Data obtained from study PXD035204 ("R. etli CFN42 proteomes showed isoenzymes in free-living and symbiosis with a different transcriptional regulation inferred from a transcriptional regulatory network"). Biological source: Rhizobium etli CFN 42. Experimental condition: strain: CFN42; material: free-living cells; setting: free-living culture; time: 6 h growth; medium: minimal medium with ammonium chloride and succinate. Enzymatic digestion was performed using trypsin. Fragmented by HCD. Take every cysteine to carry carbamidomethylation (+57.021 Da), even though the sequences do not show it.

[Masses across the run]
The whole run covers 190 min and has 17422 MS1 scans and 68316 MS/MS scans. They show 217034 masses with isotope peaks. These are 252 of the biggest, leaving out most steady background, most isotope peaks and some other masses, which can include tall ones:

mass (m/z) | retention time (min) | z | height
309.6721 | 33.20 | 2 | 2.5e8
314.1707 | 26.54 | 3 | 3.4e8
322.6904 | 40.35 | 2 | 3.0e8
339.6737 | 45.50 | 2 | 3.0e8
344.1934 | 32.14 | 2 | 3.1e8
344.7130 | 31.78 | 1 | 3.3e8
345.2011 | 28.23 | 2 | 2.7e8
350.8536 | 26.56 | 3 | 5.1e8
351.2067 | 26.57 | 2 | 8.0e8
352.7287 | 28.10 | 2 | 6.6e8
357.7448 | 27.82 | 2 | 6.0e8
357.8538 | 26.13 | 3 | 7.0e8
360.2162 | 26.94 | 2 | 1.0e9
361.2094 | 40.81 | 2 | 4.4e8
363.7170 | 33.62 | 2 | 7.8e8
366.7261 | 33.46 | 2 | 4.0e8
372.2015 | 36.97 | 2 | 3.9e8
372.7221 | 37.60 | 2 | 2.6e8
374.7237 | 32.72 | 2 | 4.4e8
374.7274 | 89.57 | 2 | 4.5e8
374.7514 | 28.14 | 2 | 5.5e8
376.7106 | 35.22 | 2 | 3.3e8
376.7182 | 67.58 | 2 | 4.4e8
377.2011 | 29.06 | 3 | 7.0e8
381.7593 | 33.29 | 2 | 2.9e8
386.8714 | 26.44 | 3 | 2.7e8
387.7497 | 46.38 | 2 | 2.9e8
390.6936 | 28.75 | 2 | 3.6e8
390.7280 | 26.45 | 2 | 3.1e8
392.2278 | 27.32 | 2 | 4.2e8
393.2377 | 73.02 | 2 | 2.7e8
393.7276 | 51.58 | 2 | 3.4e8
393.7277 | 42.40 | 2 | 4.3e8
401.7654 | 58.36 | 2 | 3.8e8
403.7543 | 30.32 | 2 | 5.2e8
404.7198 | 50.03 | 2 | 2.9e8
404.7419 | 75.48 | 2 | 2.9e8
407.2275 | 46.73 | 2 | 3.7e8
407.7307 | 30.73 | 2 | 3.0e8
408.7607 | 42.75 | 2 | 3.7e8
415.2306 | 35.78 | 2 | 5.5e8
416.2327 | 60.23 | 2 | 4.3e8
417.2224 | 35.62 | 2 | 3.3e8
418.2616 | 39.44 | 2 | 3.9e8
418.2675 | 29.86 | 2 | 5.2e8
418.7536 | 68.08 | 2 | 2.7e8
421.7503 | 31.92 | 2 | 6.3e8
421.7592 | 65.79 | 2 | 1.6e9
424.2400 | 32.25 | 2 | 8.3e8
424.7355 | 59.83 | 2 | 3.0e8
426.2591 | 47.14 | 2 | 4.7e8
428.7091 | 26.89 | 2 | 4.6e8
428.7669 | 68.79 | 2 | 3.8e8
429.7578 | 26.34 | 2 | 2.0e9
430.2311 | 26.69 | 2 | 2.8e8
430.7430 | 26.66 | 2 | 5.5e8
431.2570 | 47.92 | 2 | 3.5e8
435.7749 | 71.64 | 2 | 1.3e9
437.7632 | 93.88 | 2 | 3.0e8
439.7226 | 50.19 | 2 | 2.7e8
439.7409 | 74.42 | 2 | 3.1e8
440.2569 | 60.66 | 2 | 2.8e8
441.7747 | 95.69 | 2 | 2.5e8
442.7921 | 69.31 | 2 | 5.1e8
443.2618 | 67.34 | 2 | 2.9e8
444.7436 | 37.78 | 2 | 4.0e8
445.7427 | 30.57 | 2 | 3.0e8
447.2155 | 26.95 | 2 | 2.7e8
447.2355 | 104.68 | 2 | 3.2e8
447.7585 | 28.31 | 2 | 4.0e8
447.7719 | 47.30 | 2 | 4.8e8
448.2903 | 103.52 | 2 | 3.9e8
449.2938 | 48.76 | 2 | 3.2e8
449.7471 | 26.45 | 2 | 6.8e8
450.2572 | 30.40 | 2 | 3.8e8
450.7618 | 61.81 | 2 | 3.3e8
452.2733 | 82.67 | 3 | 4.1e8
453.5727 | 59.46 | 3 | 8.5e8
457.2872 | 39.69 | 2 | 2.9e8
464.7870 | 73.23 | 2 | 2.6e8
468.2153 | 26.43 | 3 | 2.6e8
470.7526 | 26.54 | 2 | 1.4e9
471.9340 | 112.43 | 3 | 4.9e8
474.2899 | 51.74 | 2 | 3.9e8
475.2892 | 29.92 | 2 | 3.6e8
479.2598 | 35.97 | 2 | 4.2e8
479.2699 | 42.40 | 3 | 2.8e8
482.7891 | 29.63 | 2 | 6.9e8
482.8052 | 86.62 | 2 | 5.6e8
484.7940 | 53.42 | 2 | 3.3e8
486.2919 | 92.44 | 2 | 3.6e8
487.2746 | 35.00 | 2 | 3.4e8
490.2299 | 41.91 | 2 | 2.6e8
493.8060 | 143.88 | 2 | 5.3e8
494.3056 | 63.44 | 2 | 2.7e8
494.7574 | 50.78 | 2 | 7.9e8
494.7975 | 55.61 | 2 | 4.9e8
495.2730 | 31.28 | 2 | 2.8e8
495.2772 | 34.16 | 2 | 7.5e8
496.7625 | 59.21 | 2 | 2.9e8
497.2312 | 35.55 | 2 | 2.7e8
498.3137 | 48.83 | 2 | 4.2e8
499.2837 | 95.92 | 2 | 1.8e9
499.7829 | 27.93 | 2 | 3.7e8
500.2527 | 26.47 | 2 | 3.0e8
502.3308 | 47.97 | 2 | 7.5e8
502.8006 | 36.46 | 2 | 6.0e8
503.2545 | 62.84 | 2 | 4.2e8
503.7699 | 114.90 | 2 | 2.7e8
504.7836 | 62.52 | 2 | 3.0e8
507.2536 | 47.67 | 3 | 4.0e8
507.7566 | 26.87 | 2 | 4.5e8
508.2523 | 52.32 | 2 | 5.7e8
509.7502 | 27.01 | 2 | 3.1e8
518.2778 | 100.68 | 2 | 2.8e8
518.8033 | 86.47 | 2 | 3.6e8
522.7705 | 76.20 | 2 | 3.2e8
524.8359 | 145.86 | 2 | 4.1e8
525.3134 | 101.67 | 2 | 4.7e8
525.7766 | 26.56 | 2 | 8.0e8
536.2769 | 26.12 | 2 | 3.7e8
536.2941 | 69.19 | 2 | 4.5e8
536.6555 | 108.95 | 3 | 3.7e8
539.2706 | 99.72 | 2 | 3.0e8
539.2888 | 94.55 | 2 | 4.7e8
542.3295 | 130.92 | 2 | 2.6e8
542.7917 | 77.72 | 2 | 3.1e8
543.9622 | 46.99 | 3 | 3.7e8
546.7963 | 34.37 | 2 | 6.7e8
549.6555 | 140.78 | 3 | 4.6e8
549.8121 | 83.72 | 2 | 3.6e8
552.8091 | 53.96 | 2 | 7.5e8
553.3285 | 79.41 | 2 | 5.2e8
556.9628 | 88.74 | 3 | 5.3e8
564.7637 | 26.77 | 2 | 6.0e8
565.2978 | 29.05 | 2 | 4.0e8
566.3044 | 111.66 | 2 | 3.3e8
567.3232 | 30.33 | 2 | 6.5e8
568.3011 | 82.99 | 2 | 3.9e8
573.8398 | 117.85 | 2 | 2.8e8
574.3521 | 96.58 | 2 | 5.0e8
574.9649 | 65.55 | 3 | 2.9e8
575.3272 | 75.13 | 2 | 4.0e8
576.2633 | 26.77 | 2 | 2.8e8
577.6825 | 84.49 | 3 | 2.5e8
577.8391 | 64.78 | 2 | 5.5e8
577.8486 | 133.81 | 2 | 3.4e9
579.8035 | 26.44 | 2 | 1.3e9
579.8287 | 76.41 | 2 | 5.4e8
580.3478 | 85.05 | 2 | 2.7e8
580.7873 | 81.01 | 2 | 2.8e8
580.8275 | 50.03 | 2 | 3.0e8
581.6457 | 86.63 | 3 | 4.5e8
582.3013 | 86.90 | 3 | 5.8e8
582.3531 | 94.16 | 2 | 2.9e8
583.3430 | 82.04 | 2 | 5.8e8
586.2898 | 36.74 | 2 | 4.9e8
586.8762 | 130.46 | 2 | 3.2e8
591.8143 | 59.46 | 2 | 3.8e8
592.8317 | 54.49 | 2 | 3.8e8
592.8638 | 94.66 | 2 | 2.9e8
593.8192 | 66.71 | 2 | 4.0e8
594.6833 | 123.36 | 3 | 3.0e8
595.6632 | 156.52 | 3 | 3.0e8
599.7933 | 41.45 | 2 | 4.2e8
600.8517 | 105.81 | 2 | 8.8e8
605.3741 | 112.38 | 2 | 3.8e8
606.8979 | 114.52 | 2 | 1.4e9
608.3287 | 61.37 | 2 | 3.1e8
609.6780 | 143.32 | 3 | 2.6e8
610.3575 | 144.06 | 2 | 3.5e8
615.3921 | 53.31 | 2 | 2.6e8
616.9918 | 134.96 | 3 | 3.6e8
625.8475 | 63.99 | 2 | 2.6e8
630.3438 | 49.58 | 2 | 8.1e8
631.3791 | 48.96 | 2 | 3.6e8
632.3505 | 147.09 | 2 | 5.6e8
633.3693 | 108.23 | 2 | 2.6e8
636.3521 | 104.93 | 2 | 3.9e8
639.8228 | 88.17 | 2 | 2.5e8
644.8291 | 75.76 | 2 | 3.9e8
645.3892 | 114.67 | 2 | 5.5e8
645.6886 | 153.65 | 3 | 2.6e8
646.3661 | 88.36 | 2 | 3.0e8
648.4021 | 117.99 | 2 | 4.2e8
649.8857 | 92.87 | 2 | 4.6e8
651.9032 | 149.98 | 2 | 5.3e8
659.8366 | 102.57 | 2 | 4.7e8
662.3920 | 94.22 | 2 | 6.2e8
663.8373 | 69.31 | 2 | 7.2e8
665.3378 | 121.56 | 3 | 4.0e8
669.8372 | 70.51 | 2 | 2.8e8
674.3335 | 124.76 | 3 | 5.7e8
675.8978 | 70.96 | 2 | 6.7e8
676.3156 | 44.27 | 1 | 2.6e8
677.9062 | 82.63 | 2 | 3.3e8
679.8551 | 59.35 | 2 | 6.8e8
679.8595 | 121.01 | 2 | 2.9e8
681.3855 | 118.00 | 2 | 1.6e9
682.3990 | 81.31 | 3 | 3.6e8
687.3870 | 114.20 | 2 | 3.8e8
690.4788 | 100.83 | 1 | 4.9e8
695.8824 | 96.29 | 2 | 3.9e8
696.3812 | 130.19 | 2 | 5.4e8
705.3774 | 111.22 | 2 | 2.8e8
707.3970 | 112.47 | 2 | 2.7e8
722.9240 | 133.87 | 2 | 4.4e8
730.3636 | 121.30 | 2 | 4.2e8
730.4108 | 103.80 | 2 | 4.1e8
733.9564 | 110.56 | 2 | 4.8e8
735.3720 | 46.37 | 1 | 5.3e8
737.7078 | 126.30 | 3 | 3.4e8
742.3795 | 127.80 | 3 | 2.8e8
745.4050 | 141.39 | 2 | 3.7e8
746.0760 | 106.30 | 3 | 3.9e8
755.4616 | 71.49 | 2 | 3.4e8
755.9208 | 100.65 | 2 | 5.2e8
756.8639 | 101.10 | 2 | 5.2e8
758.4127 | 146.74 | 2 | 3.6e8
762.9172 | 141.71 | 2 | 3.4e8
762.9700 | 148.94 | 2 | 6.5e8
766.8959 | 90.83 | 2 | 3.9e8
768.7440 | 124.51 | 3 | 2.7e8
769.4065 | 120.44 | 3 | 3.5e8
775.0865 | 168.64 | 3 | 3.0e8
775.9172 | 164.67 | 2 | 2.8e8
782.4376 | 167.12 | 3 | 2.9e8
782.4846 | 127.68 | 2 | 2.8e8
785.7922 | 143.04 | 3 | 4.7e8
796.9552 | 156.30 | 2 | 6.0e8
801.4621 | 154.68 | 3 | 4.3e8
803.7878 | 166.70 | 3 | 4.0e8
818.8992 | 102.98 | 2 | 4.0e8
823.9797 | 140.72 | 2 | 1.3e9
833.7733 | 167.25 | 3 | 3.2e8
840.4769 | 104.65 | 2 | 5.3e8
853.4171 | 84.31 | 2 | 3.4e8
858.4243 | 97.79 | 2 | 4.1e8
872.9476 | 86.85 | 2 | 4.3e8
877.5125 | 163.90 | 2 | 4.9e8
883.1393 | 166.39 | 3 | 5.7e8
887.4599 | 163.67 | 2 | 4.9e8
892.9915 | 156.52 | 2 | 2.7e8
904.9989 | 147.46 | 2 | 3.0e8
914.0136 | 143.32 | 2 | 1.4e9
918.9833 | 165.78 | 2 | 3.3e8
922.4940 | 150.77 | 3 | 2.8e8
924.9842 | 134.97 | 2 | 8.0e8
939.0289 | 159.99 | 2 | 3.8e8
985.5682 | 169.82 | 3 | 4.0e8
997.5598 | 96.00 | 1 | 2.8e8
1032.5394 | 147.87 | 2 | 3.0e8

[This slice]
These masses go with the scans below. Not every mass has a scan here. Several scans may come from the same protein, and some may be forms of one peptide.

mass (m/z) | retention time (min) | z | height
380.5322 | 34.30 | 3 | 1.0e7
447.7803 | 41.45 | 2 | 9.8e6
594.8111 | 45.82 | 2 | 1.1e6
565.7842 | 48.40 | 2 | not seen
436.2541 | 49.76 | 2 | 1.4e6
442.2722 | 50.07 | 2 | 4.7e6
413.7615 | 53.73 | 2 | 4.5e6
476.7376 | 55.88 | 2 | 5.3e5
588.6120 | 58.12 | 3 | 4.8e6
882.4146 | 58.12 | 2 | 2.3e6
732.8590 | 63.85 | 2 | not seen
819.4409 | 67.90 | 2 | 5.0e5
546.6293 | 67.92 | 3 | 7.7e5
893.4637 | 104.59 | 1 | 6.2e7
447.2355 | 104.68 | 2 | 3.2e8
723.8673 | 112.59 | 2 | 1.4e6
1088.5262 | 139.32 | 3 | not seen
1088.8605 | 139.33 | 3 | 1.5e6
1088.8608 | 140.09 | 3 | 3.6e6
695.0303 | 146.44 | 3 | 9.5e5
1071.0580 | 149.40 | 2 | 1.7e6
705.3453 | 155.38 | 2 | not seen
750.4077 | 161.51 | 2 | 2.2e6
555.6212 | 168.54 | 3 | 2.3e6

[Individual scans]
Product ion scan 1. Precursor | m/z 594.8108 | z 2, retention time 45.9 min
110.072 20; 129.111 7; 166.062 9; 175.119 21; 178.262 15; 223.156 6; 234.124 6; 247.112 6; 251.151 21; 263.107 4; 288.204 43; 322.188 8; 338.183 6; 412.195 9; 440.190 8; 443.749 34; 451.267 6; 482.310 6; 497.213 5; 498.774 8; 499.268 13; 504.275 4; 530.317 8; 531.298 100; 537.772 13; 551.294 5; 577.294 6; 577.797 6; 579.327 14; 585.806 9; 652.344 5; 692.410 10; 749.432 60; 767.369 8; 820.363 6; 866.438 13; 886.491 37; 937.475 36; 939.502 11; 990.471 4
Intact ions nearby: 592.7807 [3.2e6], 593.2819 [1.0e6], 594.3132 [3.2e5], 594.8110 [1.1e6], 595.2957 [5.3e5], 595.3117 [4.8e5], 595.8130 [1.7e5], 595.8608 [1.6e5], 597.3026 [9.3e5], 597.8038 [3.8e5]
Ion assignments:
imm. H 110.072
y_1 175.119
a_2 223.156
b_2 251.151
b_3 322.188
y_10^2+ 537.772
parent-NH3^2+ 585.806
y_6 652.344
y_7 767.369
y_8 866.438
y_9 937.475
Match: IHAVDATYAAR as its M+1 isotope
Estimated confidence: 85%
Close rivals: anything else (confidence 15%)

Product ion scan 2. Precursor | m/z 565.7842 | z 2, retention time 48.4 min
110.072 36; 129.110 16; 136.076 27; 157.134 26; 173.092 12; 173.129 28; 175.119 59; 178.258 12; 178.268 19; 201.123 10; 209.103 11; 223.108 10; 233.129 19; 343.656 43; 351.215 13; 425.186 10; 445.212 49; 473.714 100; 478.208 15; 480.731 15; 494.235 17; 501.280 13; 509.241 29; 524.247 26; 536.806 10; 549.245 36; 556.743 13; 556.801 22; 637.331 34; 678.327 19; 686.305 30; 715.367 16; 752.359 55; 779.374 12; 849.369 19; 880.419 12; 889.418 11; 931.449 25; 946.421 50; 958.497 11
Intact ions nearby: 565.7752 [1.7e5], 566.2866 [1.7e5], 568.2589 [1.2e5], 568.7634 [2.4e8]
Ion assignments:
imm. H 110.072
imm. Y 136.076
y_1 175.119
y_7^2+ 445.212
y_8^2+ 480.731
b_5 494.235
y_9^2+ 509.241
y_4 524.247
y_5 637.331
y_6 752.359
y_7 889.418
Match: LGAHDIGYER
Estimated confidence: 99%
Close rivals: none found
Probable second peptide in the scan: ALPYHAGMDR (2+), giving y_4 478.208, y_5 549.245, y_6 686.305, y_7 849.369, y_8 946.421

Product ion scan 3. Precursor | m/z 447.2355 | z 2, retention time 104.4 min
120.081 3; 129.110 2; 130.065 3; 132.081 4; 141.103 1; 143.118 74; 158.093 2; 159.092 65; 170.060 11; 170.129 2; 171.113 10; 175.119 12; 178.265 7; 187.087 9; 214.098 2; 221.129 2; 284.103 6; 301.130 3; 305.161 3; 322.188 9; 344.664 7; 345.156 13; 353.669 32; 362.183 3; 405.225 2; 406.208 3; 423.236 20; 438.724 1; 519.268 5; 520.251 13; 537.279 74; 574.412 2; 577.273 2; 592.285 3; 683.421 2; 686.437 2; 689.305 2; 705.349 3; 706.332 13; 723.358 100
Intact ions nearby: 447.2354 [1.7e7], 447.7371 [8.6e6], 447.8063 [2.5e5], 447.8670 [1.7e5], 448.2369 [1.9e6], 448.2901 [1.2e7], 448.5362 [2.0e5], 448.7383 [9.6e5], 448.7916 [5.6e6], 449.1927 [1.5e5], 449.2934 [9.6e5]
Ion assignments:
imm. F 120.081
a_2 143.118
y_1-NH3 158.093
imm. W 159.092
b_2 171.113
y_1 175.119
int. WN 301.130
y_2-NH3 305.161
y_2 322.188
y_5-NH3^2+ 353.669
y_5^2+ 362.183
y_3-H2O 405.225
y_3-NH3 406.208
y_3 423.236
parent-NH3^2+ 438.724
y_4-H2O 519.268
y_4-NH3 520.251
y_4 537.279
y_5-H2O 705.349
y_5-NH3 706.332
y_5 723.358
Match: GLWNTFR
Estimated confidence: 99%
Close rivals: none found

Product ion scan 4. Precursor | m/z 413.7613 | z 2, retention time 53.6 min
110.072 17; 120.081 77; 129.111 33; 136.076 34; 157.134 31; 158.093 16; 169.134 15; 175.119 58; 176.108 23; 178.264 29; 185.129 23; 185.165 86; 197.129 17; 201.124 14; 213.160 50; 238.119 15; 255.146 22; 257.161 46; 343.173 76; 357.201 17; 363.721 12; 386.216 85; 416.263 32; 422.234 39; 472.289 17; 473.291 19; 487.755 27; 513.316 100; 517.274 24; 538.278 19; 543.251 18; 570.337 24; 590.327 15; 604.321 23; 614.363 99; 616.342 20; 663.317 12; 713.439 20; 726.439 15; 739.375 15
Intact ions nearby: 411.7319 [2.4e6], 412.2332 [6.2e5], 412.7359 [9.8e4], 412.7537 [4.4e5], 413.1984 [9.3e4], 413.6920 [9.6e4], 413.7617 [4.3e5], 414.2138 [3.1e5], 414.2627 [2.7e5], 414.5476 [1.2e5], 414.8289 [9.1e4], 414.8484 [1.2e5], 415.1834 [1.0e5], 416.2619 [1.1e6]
Ion assignments:
y_1-NH3 158.093
y_1 175.119
a_2 185.165
b_2 213.160
y_5^2+ 257.161
y_4 416.263
y_5 513.316
y_6 614.363
y_7 713.439
Match: IVTPAAVR
Estimated confidence: 99%
Close rivals: none found

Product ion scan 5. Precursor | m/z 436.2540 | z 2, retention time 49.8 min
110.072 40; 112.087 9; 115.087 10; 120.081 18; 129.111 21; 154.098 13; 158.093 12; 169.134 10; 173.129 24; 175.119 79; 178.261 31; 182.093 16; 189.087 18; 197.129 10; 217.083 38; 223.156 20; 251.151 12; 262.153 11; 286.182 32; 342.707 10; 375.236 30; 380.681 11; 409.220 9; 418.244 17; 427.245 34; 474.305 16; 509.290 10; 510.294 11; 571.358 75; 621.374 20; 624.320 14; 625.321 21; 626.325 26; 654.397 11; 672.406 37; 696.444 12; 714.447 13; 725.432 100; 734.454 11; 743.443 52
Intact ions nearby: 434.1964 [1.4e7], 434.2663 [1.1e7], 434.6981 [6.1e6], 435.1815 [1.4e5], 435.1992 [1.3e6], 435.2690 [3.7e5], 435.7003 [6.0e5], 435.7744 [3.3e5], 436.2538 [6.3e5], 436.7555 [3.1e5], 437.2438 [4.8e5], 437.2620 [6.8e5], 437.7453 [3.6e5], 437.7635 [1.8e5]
Ion assignments:
imm. R-NH3 112.087
y_1-NH3 158.093
int. PV-CO 169.134
y_1 175.119
b_2-H2O 182.093
int. PV 197.129
y_5^2+ 286.182
y_3 375.236
parent-H2O^2+ 427.245
y_4 474.305
y_5 571.358
y_6-H2O 654.397
y_6 672.406
y_7-H2O 725.432
y_7 743.443
Match: QATPVSLR
Estimated confidence: 99%
Close rivals: none found

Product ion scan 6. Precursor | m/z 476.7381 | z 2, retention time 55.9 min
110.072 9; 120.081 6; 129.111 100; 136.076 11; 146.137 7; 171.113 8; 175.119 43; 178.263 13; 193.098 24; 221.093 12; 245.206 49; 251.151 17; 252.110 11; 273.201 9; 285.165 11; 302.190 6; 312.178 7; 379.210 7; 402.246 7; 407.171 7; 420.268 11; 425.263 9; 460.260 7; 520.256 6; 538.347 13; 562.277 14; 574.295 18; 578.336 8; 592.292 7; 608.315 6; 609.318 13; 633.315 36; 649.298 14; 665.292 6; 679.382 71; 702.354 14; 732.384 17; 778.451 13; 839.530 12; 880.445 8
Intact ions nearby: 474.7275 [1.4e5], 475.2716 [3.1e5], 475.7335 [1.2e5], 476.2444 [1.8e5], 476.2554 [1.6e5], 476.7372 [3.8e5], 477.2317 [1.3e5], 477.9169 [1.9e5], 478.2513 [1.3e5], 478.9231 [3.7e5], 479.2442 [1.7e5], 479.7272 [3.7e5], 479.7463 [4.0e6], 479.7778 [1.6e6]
Ion assignments:
imm. Y 136.076
y_1 175.119
a_2 193.098
b_2 221.093
y_3 402.246
y_4 562.277
y_5 633.315
y_6 732.384
Match: GYVACLNR
Estimated confidence: 99%
Close rivals: none found

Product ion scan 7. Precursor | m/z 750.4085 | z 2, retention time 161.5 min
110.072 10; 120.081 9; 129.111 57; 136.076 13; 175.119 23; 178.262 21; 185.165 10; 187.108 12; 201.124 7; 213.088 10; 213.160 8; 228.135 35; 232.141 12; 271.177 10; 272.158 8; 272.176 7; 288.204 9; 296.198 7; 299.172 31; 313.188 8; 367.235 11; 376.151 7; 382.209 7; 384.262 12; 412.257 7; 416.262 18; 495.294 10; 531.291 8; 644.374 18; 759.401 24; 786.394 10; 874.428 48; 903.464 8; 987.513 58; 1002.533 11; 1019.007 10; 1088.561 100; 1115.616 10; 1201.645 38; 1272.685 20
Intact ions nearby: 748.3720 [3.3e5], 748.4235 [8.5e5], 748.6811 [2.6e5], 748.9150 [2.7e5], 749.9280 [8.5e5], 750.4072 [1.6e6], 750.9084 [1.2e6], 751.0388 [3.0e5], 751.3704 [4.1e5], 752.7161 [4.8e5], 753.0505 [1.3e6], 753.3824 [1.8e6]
Ion assignments:
y_1 175.119
b_3 228.135
y_2 232.141
a_4 271.177
b_4 299.172
a_5 384.262
b_5 412.257
y_4 416.262
b_6-H2O 495.294
y_5 531.291
y_6 644.374
y_7 759.401
y_8 874.428
y_9 987.513
y_10 1088.561
y_11 1201.645
y_12 1272.685
Match: AGVALTLDDLDALGR
Estimated confidence: 99%
Close rivals: none found

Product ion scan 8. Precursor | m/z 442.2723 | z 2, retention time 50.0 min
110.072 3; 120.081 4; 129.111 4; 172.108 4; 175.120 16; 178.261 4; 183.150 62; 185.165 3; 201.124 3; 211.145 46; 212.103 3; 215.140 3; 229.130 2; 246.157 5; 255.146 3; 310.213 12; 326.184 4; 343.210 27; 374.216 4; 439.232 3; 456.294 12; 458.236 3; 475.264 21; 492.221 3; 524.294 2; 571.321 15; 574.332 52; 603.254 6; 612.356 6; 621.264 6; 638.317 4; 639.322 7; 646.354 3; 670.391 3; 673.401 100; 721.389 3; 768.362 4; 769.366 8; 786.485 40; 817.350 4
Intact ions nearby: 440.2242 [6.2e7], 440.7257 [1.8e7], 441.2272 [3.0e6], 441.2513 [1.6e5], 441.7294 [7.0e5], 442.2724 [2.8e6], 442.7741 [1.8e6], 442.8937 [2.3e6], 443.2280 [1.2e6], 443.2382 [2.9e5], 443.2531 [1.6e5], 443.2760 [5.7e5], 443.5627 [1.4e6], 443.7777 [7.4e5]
Ion assignments:
y_1 175.120
a_2 183.150
int. VT 201.124
b_2 211.145
y_2-NH3 229.130
y_2 246.157
b_3 310.213
y_3 374.216
y_4-NH3 458.236
y_4 475.264
y_5 574.332
y_6 673.401
y_7 786.485
Match: PLVVTQAR
Estimated confidence: 99%
Close rivals: none found

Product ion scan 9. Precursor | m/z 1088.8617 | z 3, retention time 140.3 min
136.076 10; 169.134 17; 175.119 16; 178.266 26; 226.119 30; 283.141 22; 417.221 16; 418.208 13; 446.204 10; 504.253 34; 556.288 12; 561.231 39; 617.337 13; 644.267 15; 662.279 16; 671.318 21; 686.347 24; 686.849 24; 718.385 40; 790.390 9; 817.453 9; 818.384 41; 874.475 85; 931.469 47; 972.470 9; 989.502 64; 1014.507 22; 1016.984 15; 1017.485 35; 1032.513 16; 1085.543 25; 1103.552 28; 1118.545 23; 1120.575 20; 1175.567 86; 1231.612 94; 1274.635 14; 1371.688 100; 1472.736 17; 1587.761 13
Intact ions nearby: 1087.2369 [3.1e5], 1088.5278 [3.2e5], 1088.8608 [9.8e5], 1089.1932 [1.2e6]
Ion assignments:
imm. Y 136.076
y_1 175.119
int. QP 226.119
int. PQG 283.141
y_4 417.221
int. PQGY 446.204
y_5 504.253
b_5 556.288
int. PQGYD 561.231
y_6 617.337
int. PQGYDT 662.279
b_6 671.318
y_14^2+ 686.347
y_14^2+ 13C 686.849
y_7 718.385
a_7 790.390
y_8 817.453
b_7 818.384
y_9 874.475
b_8 931.469
y_10-NH3 972.470
y_10 989.502
b_9-H2O 1014.507
y_20^2+ 1016.984
y_20^2+ 13C 1017.485
b_9 1032.513
b_10-H2O 1085.543
b_10 1103.552
y_11 1118.545
y_12 1175.567
b_11 1231.612
y_13 1274.635
y_14 1371.688
y_15 1472.736
y_16 1587.761
Match: LAYAHDFITAQPQGYDTPVGEN(deam)GVTLSGGQR as its M+1 isotope
Estimated confidence: 90%
Close rivals: none found

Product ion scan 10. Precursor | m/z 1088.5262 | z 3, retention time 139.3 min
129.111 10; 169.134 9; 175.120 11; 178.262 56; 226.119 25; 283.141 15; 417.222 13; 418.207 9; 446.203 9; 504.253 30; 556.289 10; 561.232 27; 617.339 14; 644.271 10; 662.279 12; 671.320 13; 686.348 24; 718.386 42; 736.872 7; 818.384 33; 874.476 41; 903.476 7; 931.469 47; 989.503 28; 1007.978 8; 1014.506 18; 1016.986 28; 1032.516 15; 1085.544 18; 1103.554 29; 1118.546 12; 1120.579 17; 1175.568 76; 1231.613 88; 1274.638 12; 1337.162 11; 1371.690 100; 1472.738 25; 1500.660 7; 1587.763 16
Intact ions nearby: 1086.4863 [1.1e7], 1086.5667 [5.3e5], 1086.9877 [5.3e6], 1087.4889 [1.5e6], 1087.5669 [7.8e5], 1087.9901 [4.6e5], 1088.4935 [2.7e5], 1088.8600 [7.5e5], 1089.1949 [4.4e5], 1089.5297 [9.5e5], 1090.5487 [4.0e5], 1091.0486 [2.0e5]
Ion assignments:
y_1 175.120
int. QP 226.119
int. PQG 283.141
y_4 417.222
int. PQGY 446.203
y_5 504.253
b_5 556.289
int. PQGYD 561.232
y_6 617.339
int. PQGYDT 662.279
b_6 671.320
y_14^2+ 686.348
y_7 718.386
y_15^2+ 736.872
b_7 818.384
y_9 874.476
a_8 903.476
b_8 931.469
y_10 989.503
y_20-H2O^2+ 1007.978
b_9-H2O 1014.506
y_20^2+ 1016.986
b_9 1032.516
b_10-H2O 1085.544
b_10 1103.554
y_11 1118.546
y_12 1175.568
b_11 1231.613
y_13 1274.638
y_14 1371.690
y_15 1472.738
y_16 1587.763
Match: LAYAHDFITAQPQGYDTPVGEN(deam)GVTLSGGQR
Estimated confidence: 99%
Close rivals: none found

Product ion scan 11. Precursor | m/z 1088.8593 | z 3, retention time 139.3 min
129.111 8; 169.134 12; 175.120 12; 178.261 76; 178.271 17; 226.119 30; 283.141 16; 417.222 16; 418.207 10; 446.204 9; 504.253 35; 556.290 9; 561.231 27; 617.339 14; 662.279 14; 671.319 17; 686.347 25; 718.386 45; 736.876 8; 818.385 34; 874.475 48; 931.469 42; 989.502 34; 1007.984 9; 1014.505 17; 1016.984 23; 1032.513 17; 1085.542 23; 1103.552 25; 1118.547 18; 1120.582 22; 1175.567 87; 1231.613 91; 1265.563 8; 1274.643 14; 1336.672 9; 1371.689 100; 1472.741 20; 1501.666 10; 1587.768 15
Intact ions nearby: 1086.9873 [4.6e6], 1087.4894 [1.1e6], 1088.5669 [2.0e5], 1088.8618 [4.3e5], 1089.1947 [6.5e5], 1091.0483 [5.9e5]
Ion assignments:
y_1 175.120
int. QP 226.119
int. PQG 283.141
y_4 417.222
int. PQGY 446.204
y_5 504.253
b_5 556.290
int. PQGYD 561.231
y_6 617.339
int. PQGYDT 662.279
b_6 671.319
y_14^2+ 686.347
y_7 718.386
y_15^2+ 736.876
b_7 818.385
y_9 874.475
b_8 931.469
y_10 989.502
y_20-H2O^2+ 1007.984
b_9-H2O 1014.505
y_20^2+ 1016.984
b_9 1032.513
b_10-H2O 1085.542
b_10 1103.552
y_11 1118.547
y_12 1175.567
b_11 1231.613
y_13 1274.643
y_14 1371.689
y_15 1472.741
y_16 1587.768
Match: LAYAHDFITAQPQGYDTPVGEN(deam)GVTLSGGQR as its M+1 isotope
Estimated confidence: 90%
Close rivals: none found

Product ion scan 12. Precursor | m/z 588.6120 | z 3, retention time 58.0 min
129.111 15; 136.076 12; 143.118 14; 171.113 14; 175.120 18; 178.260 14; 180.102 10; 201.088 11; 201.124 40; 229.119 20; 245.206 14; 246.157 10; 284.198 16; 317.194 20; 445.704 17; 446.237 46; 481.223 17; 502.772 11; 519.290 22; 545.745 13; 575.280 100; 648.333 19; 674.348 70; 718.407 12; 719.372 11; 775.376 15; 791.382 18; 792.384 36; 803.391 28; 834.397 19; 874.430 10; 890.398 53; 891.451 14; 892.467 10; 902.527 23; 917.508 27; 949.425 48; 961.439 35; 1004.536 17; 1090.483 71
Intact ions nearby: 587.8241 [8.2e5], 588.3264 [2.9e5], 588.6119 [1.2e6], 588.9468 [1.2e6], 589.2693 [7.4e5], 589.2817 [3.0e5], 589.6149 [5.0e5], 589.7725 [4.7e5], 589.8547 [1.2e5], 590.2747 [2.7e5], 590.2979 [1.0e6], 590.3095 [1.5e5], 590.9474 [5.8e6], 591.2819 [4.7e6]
Ion assignments:
imm. Y 136.076
y_1 175.120
int. EA 201.088
int. EV-CO 201.124
int. EV 229.119
y_2 246.157
y_3 317.194
b_8^2+ 445.704
y_4 446.237
b_9^2+ 481.223
b_10^2+ 545.745
y_5 575.280
y_6 674.348
b_7 775.376
y_7 803.391
y_8 874.430
b_8 890.398
b_9 961.439
b_10 1090.483
Match: YGRPEATDAEVEEAAR
Estimated confidence: 99%
Close rivals: none found

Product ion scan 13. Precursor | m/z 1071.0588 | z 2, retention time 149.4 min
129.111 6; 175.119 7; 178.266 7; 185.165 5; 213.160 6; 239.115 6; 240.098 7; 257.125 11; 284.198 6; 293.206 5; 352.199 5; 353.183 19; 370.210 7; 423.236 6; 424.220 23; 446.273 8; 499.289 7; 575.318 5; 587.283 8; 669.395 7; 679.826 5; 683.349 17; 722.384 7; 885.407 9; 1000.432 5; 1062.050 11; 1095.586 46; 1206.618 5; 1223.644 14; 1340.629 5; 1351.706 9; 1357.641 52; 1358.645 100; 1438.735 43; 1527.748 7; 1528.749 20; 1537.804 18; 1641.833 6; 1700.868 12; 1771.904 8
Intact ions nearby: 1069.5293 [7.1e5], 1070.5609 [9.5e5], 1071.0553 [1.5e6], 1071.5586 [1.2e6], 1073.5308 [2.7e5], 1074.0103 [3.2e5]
Ion assignments:
y_1 175.119
b_2-H2O 239.115
b_2-NH3 240.098
b_2 257.125
b_3-H2O 352.199
b_3-NH3 353.183
b_3 370.210
b_4-H2O 423.236
b_4-NH3 424.220
y_4 446.273
y_5 575.318
b_5-NH3 587.283
y_6 722.384
parent-H2O^2+ 1062.050
y_9 1095.586
y_10-NH3 1206.618
y_10 1223.644
y_11 1351.706
y_12 1438.735
y_13 1537.804
y_14 1700.868
y_15 1771.904
Match: QQLAYVSQQPYLFEGTIR
Estimated confidence: 99%
Close rivals: none found
Probable second peptide in the scan: IVASQLGIPFIDSDHEIER (2+), giving b_2 213.160, b_3 284.198, b_5 499.289, b_7 669.395, y_5 683.349, y_7 885.407, y_8 1000.432, y_11 1357.641, y_13 1527.748

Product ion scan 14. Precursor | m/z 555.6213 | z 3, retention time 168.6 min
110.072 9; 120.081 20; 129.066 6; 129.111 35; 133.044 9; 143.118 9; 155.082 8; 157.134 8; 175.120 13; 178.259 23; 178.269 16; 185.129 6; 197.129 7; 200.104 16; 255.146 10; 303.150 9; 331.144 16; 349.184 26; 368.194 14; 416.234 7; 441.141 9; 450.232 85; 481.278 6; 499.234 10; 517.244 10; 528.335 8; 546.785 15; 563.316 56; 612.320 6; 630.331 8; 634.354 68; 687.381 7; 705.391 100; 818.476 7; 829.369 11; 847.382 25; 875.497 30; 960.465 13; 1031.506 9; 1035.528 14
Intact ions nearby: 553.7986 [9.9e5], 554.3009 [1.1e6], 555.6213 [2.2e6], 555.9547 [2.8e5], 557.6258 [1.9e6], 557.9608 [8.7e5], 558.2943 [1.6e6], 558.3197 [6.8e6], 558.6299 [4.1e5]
Ion assignments:
b_2 129.066
imm. C(cam) 133.044
int. IA-CO 157.134
y_1 175.120
int. IA 185.129
b_3 200.104
a_4 303.150
b_4 331.144
y_3 349.184
y_4 450.232
b_6-H2O 499.234
b_6 517.244
y_5 563.316
b_7-H2O 612.320
b_7 630.331
y_6 634.354
y_7-H2O 687.381
y_7 705.391
y_8 818.476
b_9-H2O 829.369
b_9 847.382
y_9 875.497
b_10 960.465
b_11 1031.506
y_10 1035.528
Match: AGAMSVLCGIAALTSSR
Estimated confidence: 99%
Close rivals: none found

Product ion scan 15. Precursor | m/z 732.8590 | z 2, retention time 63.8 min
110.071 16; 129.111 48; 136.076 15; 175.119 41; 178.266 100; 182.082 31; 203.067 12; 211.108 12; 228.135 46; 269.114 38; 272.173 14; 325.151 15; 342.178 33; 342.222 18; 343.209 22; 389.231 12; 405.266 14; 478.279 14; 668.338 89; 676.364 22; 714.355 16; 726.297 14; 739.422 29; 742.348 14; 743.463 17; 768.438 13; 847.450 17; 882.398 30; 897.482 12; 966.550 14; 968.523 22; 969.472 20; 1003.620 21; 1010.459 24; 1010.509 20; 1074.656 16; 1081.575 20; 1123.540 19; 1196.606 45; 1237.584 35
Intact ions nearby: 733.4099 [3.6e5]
Ion assignments:
imm. Y 136.076
y_1 182.082
b_2-NH3 211.108
b_2 228.135
y_2 269.114
b_3-NH3 325.151
b_3 342.178
y_7 726.297
b_6 739.422
y_8 882.398
y_9 1010.459
b_10 1081.575
y_10 1123.540
b_11 1196.606
y_11 1237.584
Match: LNNLQRPSASDSY
Estimated confidence: 99%
Close rivals: none found

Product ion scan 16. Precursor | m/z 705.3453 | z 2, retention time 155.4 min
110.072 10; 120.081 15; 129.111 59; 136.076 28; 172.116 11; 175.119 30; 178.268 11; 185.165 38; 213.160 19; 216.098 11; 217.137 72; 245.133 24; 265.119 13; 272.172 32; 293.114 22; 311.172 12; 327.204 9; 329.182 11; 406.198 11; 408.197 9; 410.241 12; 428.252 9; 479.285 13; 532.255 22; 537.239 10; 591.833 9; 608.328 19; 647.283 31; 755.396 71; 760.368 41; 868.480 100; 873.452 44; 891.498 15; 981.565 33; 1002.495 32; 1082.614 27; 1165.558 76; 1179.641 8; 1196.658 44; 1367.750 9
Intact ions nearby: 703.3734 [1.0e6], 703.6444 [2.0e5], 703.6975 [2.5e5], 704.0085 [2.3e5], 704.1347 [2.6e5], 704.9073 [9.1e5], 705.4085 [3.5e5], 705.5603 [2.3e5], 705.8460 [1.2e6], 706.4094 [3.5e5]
Ion assignments:
imm. Y 136.076
y_1 175.119
a_2 217.137
b_2 245.133
int. YE-CO 265.119
y_2 272.172
int. YE 293.114
int. IYE 406.198
b_3 408.197
y_4 532.255
b_4 537.239
y_5 647.283
y_6 760.368
y_7 873.452
y_8 1002.495
y_9 1165.558
Match: MIYELLDMEPR
Estimated confidence: 99%
Close rivals: none found

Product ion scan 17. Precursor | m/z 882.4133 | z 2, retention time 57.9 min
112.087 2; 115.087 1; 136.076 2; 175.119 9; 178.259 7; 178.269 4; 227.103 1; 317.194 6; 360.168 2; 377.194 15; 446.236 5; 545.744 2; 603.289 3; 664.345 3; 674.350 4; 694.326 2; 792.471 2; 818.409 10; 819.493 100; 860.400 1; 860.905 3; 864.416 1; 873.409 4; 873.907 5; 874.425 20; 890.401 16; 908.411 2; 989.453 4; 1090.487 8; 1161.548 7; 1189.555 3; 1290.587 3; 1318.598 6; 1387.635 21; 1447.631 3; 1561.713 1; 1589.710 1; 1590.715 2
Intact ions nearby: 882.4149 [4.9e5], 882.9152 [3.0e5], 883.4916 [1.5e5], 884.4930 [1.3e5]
The same neutral mass as scan 12, in a different charge state and at about the same time. The peaks in common include scan 12's b_8, b_10, b_10^2+, y_1, y_3, y_4, y_6 and y_8.
Ion assignments:
imm. R-NH3 112.087
imm. Y 136.076
y_1 175.119
int. PE 227.103
y_3 317.194
b_3-NH3 360.168
b_3 377.194
y_4 446.236
b_10^2+ 545.744
b_5 603.289
y_6 674.350
y_13^2+ 694.326
parent-H2O^2+ 873.409
parent-NH3^2+ 873.907
y_8 874.425
b_8 890.401
y_9 989.453
b_10 1090.487
y_11 1161.548
b_11 1189.555
y_12 1290.587
b_12 1318.598
y_13 1387.635
b_13 1447.631
a_15 1561.713
b_15 1589.710
b_15 13C 1590.715
Match: YGRPEATDAEVEEAAR
Estimated confidence: 99%
Close rivals: none found

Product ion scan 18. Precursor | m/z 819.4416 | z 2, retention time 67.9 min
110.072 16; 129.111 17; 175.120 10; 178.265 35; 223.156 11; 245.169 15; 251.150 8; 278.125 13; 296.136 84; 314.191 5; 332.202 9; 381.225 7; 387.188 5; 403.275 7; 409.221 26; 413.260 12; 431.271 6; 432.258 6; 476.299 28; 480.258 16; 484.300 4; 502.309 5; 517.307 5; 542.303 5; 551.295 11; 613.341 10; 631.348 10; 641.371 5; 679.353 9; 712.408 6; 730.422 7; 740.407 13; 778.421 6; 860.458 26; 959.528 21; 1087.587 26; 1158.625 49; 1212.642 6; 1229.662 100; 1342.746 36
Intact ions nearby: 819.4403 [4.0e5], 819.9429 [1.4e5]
Ion assignments:
imm. H 110.072
y_1 175.120
int. HI-CO 223.156
int. HI 251.150
b_3-H2O 278.125
b_3 296.136
a_4 381.225
b_4 409.221
y_4 432.258
b_5 480.258
b_6 551.295
b_7 679.353
y_14^2+ 740.407
b_8 778.421
y_8 860.458
y_9 959.528
y_10 1087.587
y_11 1158.625
y_12-NH3 1212.642
y_12 1229.662
y_13 1342.746
Match: SAHIAAQVSQNVSGIR
Estimated confidence: 99%
Close rivals: none found

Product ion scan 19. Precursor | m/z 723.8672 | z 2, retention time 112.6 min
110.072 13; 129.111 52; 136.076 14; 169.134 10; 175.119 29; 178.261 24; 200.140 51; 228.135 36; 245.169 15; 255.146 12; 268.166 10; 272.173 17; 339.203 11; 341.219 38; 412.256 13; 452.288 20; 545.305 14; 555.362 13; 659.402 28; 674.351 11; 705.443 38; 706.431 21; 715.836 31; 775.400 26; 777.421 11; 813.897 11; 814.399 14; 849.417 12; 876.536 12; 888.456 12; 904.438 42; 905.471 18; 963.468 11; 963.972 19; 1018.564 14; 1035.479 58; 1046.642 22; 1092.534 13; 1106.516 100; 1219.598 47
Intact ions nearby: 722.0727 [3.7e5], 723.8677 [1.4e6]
Ion assignments:
y_1 175.119
a_2 200.140
b_2 228.135
b_3 341.219
b_4 412.256
y_4 545.305
y_5 674.351
y_6 775.400
y_7 904.438
y_8 1035.479
y_9 1106.516
y_10 1219.598
Match: NLLAMETEEQIR
Estimated confidence: 99%
Close rivals: none found

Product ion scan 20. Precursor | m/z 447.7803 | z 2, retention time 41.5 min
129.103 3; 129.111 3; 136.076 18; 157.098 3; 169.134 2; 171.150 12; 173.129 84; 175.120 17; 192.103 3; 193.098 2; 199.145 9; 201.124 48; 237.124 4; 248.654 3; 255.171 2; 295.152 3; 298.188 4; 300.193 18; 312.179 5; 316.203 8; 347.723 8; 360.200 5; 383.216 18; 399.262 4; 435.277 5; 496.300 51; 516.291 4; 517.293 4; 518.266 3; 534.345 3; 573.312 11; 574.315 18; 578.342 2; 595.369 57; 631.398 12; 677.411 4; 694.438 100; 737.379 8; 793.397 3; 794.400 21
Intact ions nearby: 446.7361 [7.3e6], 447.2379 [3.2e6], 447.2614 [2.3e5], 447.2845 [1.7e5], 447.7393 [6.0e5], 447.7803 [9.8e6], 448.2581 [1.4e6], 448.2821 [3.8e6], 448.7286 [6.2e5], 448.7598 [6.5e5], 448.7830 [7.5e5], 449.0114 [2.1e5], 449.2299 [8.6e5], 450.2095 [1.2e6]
Ion assignments:
int. VV-CO 171.150
a_2 173.129
y_1 175.120
int. VV 199.145
b_2 201.124
y_4^2+ 248.654
y_2-NH3 295.152
y_5^2+ 298.188
b_3 300.193
y_2 312.179
y_6^2+ 347.723
y_3 383.216
b_4 399.262
y_4 496.300
y_5-NH3 578.342
y_5 595.369
y_6-NH3 677.411
y_6 694.438
Match: TVVVIAHR
Estimated confidence: 99%
Close rivals: none found

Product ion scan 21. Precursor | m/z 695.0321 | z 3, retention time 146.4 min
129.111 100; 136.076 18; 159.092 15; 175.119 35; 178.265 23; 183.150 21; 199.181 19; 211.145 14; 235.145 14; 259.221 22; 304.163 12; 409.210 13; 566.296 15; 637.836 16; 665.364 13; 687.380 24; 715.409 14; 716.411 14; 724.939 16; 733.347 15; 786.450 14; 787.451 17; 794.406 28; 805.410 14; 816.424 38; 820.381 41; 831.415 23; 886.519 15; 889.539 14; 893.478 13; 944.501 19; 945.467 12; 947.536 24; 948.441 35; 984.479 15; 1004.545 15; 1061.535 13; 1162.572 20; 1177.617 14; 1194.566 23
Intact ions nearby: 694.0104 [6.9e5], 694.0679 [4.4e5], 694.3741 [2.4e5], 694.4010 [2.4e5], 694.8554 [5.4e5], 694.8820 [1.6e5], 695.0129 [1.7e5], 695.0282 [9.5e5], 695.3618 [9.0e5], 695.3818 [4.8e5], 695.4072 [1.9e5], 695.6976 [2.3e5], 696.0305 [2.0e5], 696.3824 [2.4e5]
Ion assignments: nothing assigned
Match: none found

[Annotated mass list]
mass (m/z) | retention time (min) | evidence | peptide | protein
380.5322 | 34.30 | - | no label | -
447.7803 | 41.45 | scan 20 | TVVVIAHR | Probable multidrug ABC transporter, ATP binding protein (Q2KDU0)
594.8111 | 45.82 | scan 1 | IHAVDATYAAR as its M+1 isotope | xdhB
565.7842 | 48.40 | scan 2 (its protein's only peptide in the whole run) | LGAHDIGYER | Hypothetical conserved protein (Q2K9R1) (rests on one peptide)
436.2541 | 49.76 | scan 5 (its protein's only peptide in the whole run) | QATPVSLR | Sugar ABC transporter, permease protein (Q2K3X3) (rests on one peptide)
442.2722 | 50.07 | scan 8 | PLVVTQAR | Probable multidrug ABC transporter, ATP binding protein (Q2KDU0)
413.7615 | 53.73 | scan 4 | IVTPAAVR | ilvDc
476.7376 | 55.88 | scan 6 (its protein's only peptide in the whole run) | GYVACLNR | Hypothetical conserved protein (Q2K6Q9) (rests on one peptide)
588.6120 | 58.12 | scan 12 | YGRPEATDAEVEEAAR | Probable multidrug ABC transporter, ATP binding protein (Q2KDU0)
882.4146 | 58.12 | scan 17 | YGRPEATDAEVEEAAR | Probable multidrug ABC transporter, ATP binding protein (Q2KDU0)
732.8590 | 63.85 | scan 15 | LNNLQRPSASDSY | Probable multidrug ABC transporter, ATP binding protein (Q2KDU0)
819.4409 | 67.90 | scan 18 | SAHIAAQVSQNVSGIR | Probable multidrug ABC transporter, ATP binding protein (Q2KDU0)
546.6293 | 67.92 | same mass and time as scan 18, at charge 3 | SAHIAAQVSQNVSGIR | Probable multidrug ABC transporter, ATP binding protein (Q2KDU0)
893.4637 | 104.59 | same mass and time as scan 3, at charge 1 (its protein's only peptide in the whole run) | GLWNTFR | braC2 (rests on one peptide)
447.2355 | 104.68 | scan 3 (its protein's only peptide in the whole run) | GLWNTFR | braC2 (rests on one peptide)
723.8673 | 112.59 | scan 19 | NLLAMETEEQIR | ilvDc
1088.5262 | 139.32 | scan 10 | LAYAHDFITAQPQGYDTPVGEN(deam)GVTLSGGQR | Probable multidrug ABC transporter, ATP binding protein (Q2KDU0)
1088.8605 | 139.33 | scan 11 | LAYAHDFITAQPQGYDTPVGEN(deam)GVTLSGGQR as its M+1 isotope | Probable multidrug ABC transporter, ATP binding protein (Q2KDU0)
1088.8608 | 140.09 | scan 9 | LAYAHDFITAQPQGYDTPVGEN(deam)GVTLSGGQR as its M+1 isotope | Probable multidrug ABC transporter, ATP binding protein (Q2KDU0)
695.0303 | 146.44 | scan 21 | no label | -
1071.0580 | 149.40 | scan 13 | QQLAYVSQQPYLFEGTIR | Probable multidrug ABC transporter, ATP binding protein (Q2KDU0)
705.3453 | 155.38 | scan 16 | MIYELLDMEPR | Probable multidrug ABC transporter, ATP binding protein (Q2KDU0)
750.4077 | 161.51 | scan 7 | AGVALTLDDLDALGR | ilvDc
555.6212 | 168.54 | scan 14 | AGAMSVLCGIAALTSSR | Oxidoreducatse protein (Q2KE33)

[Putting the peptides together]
- Scans 4, 7 and 19: 3 peptides of Dihydroxy-acid dehydratase protein (ilvDc, Q2K192). These scans cover residues 104-115, 258-265 and 291-305 of its 580 residues.
- Scans 8, 9, 10, 11, 12, 13, 15, 16, 17, 18 and 20: 8 peptides of Probable multidrug ABC transporter, ATP binding protein (RHE_CH00171, Q2KDU0). These scans cover residues 129-144, 325-335, 344-351, 425-442, 447-493, 538-545 and 583-595 of its 595 residues.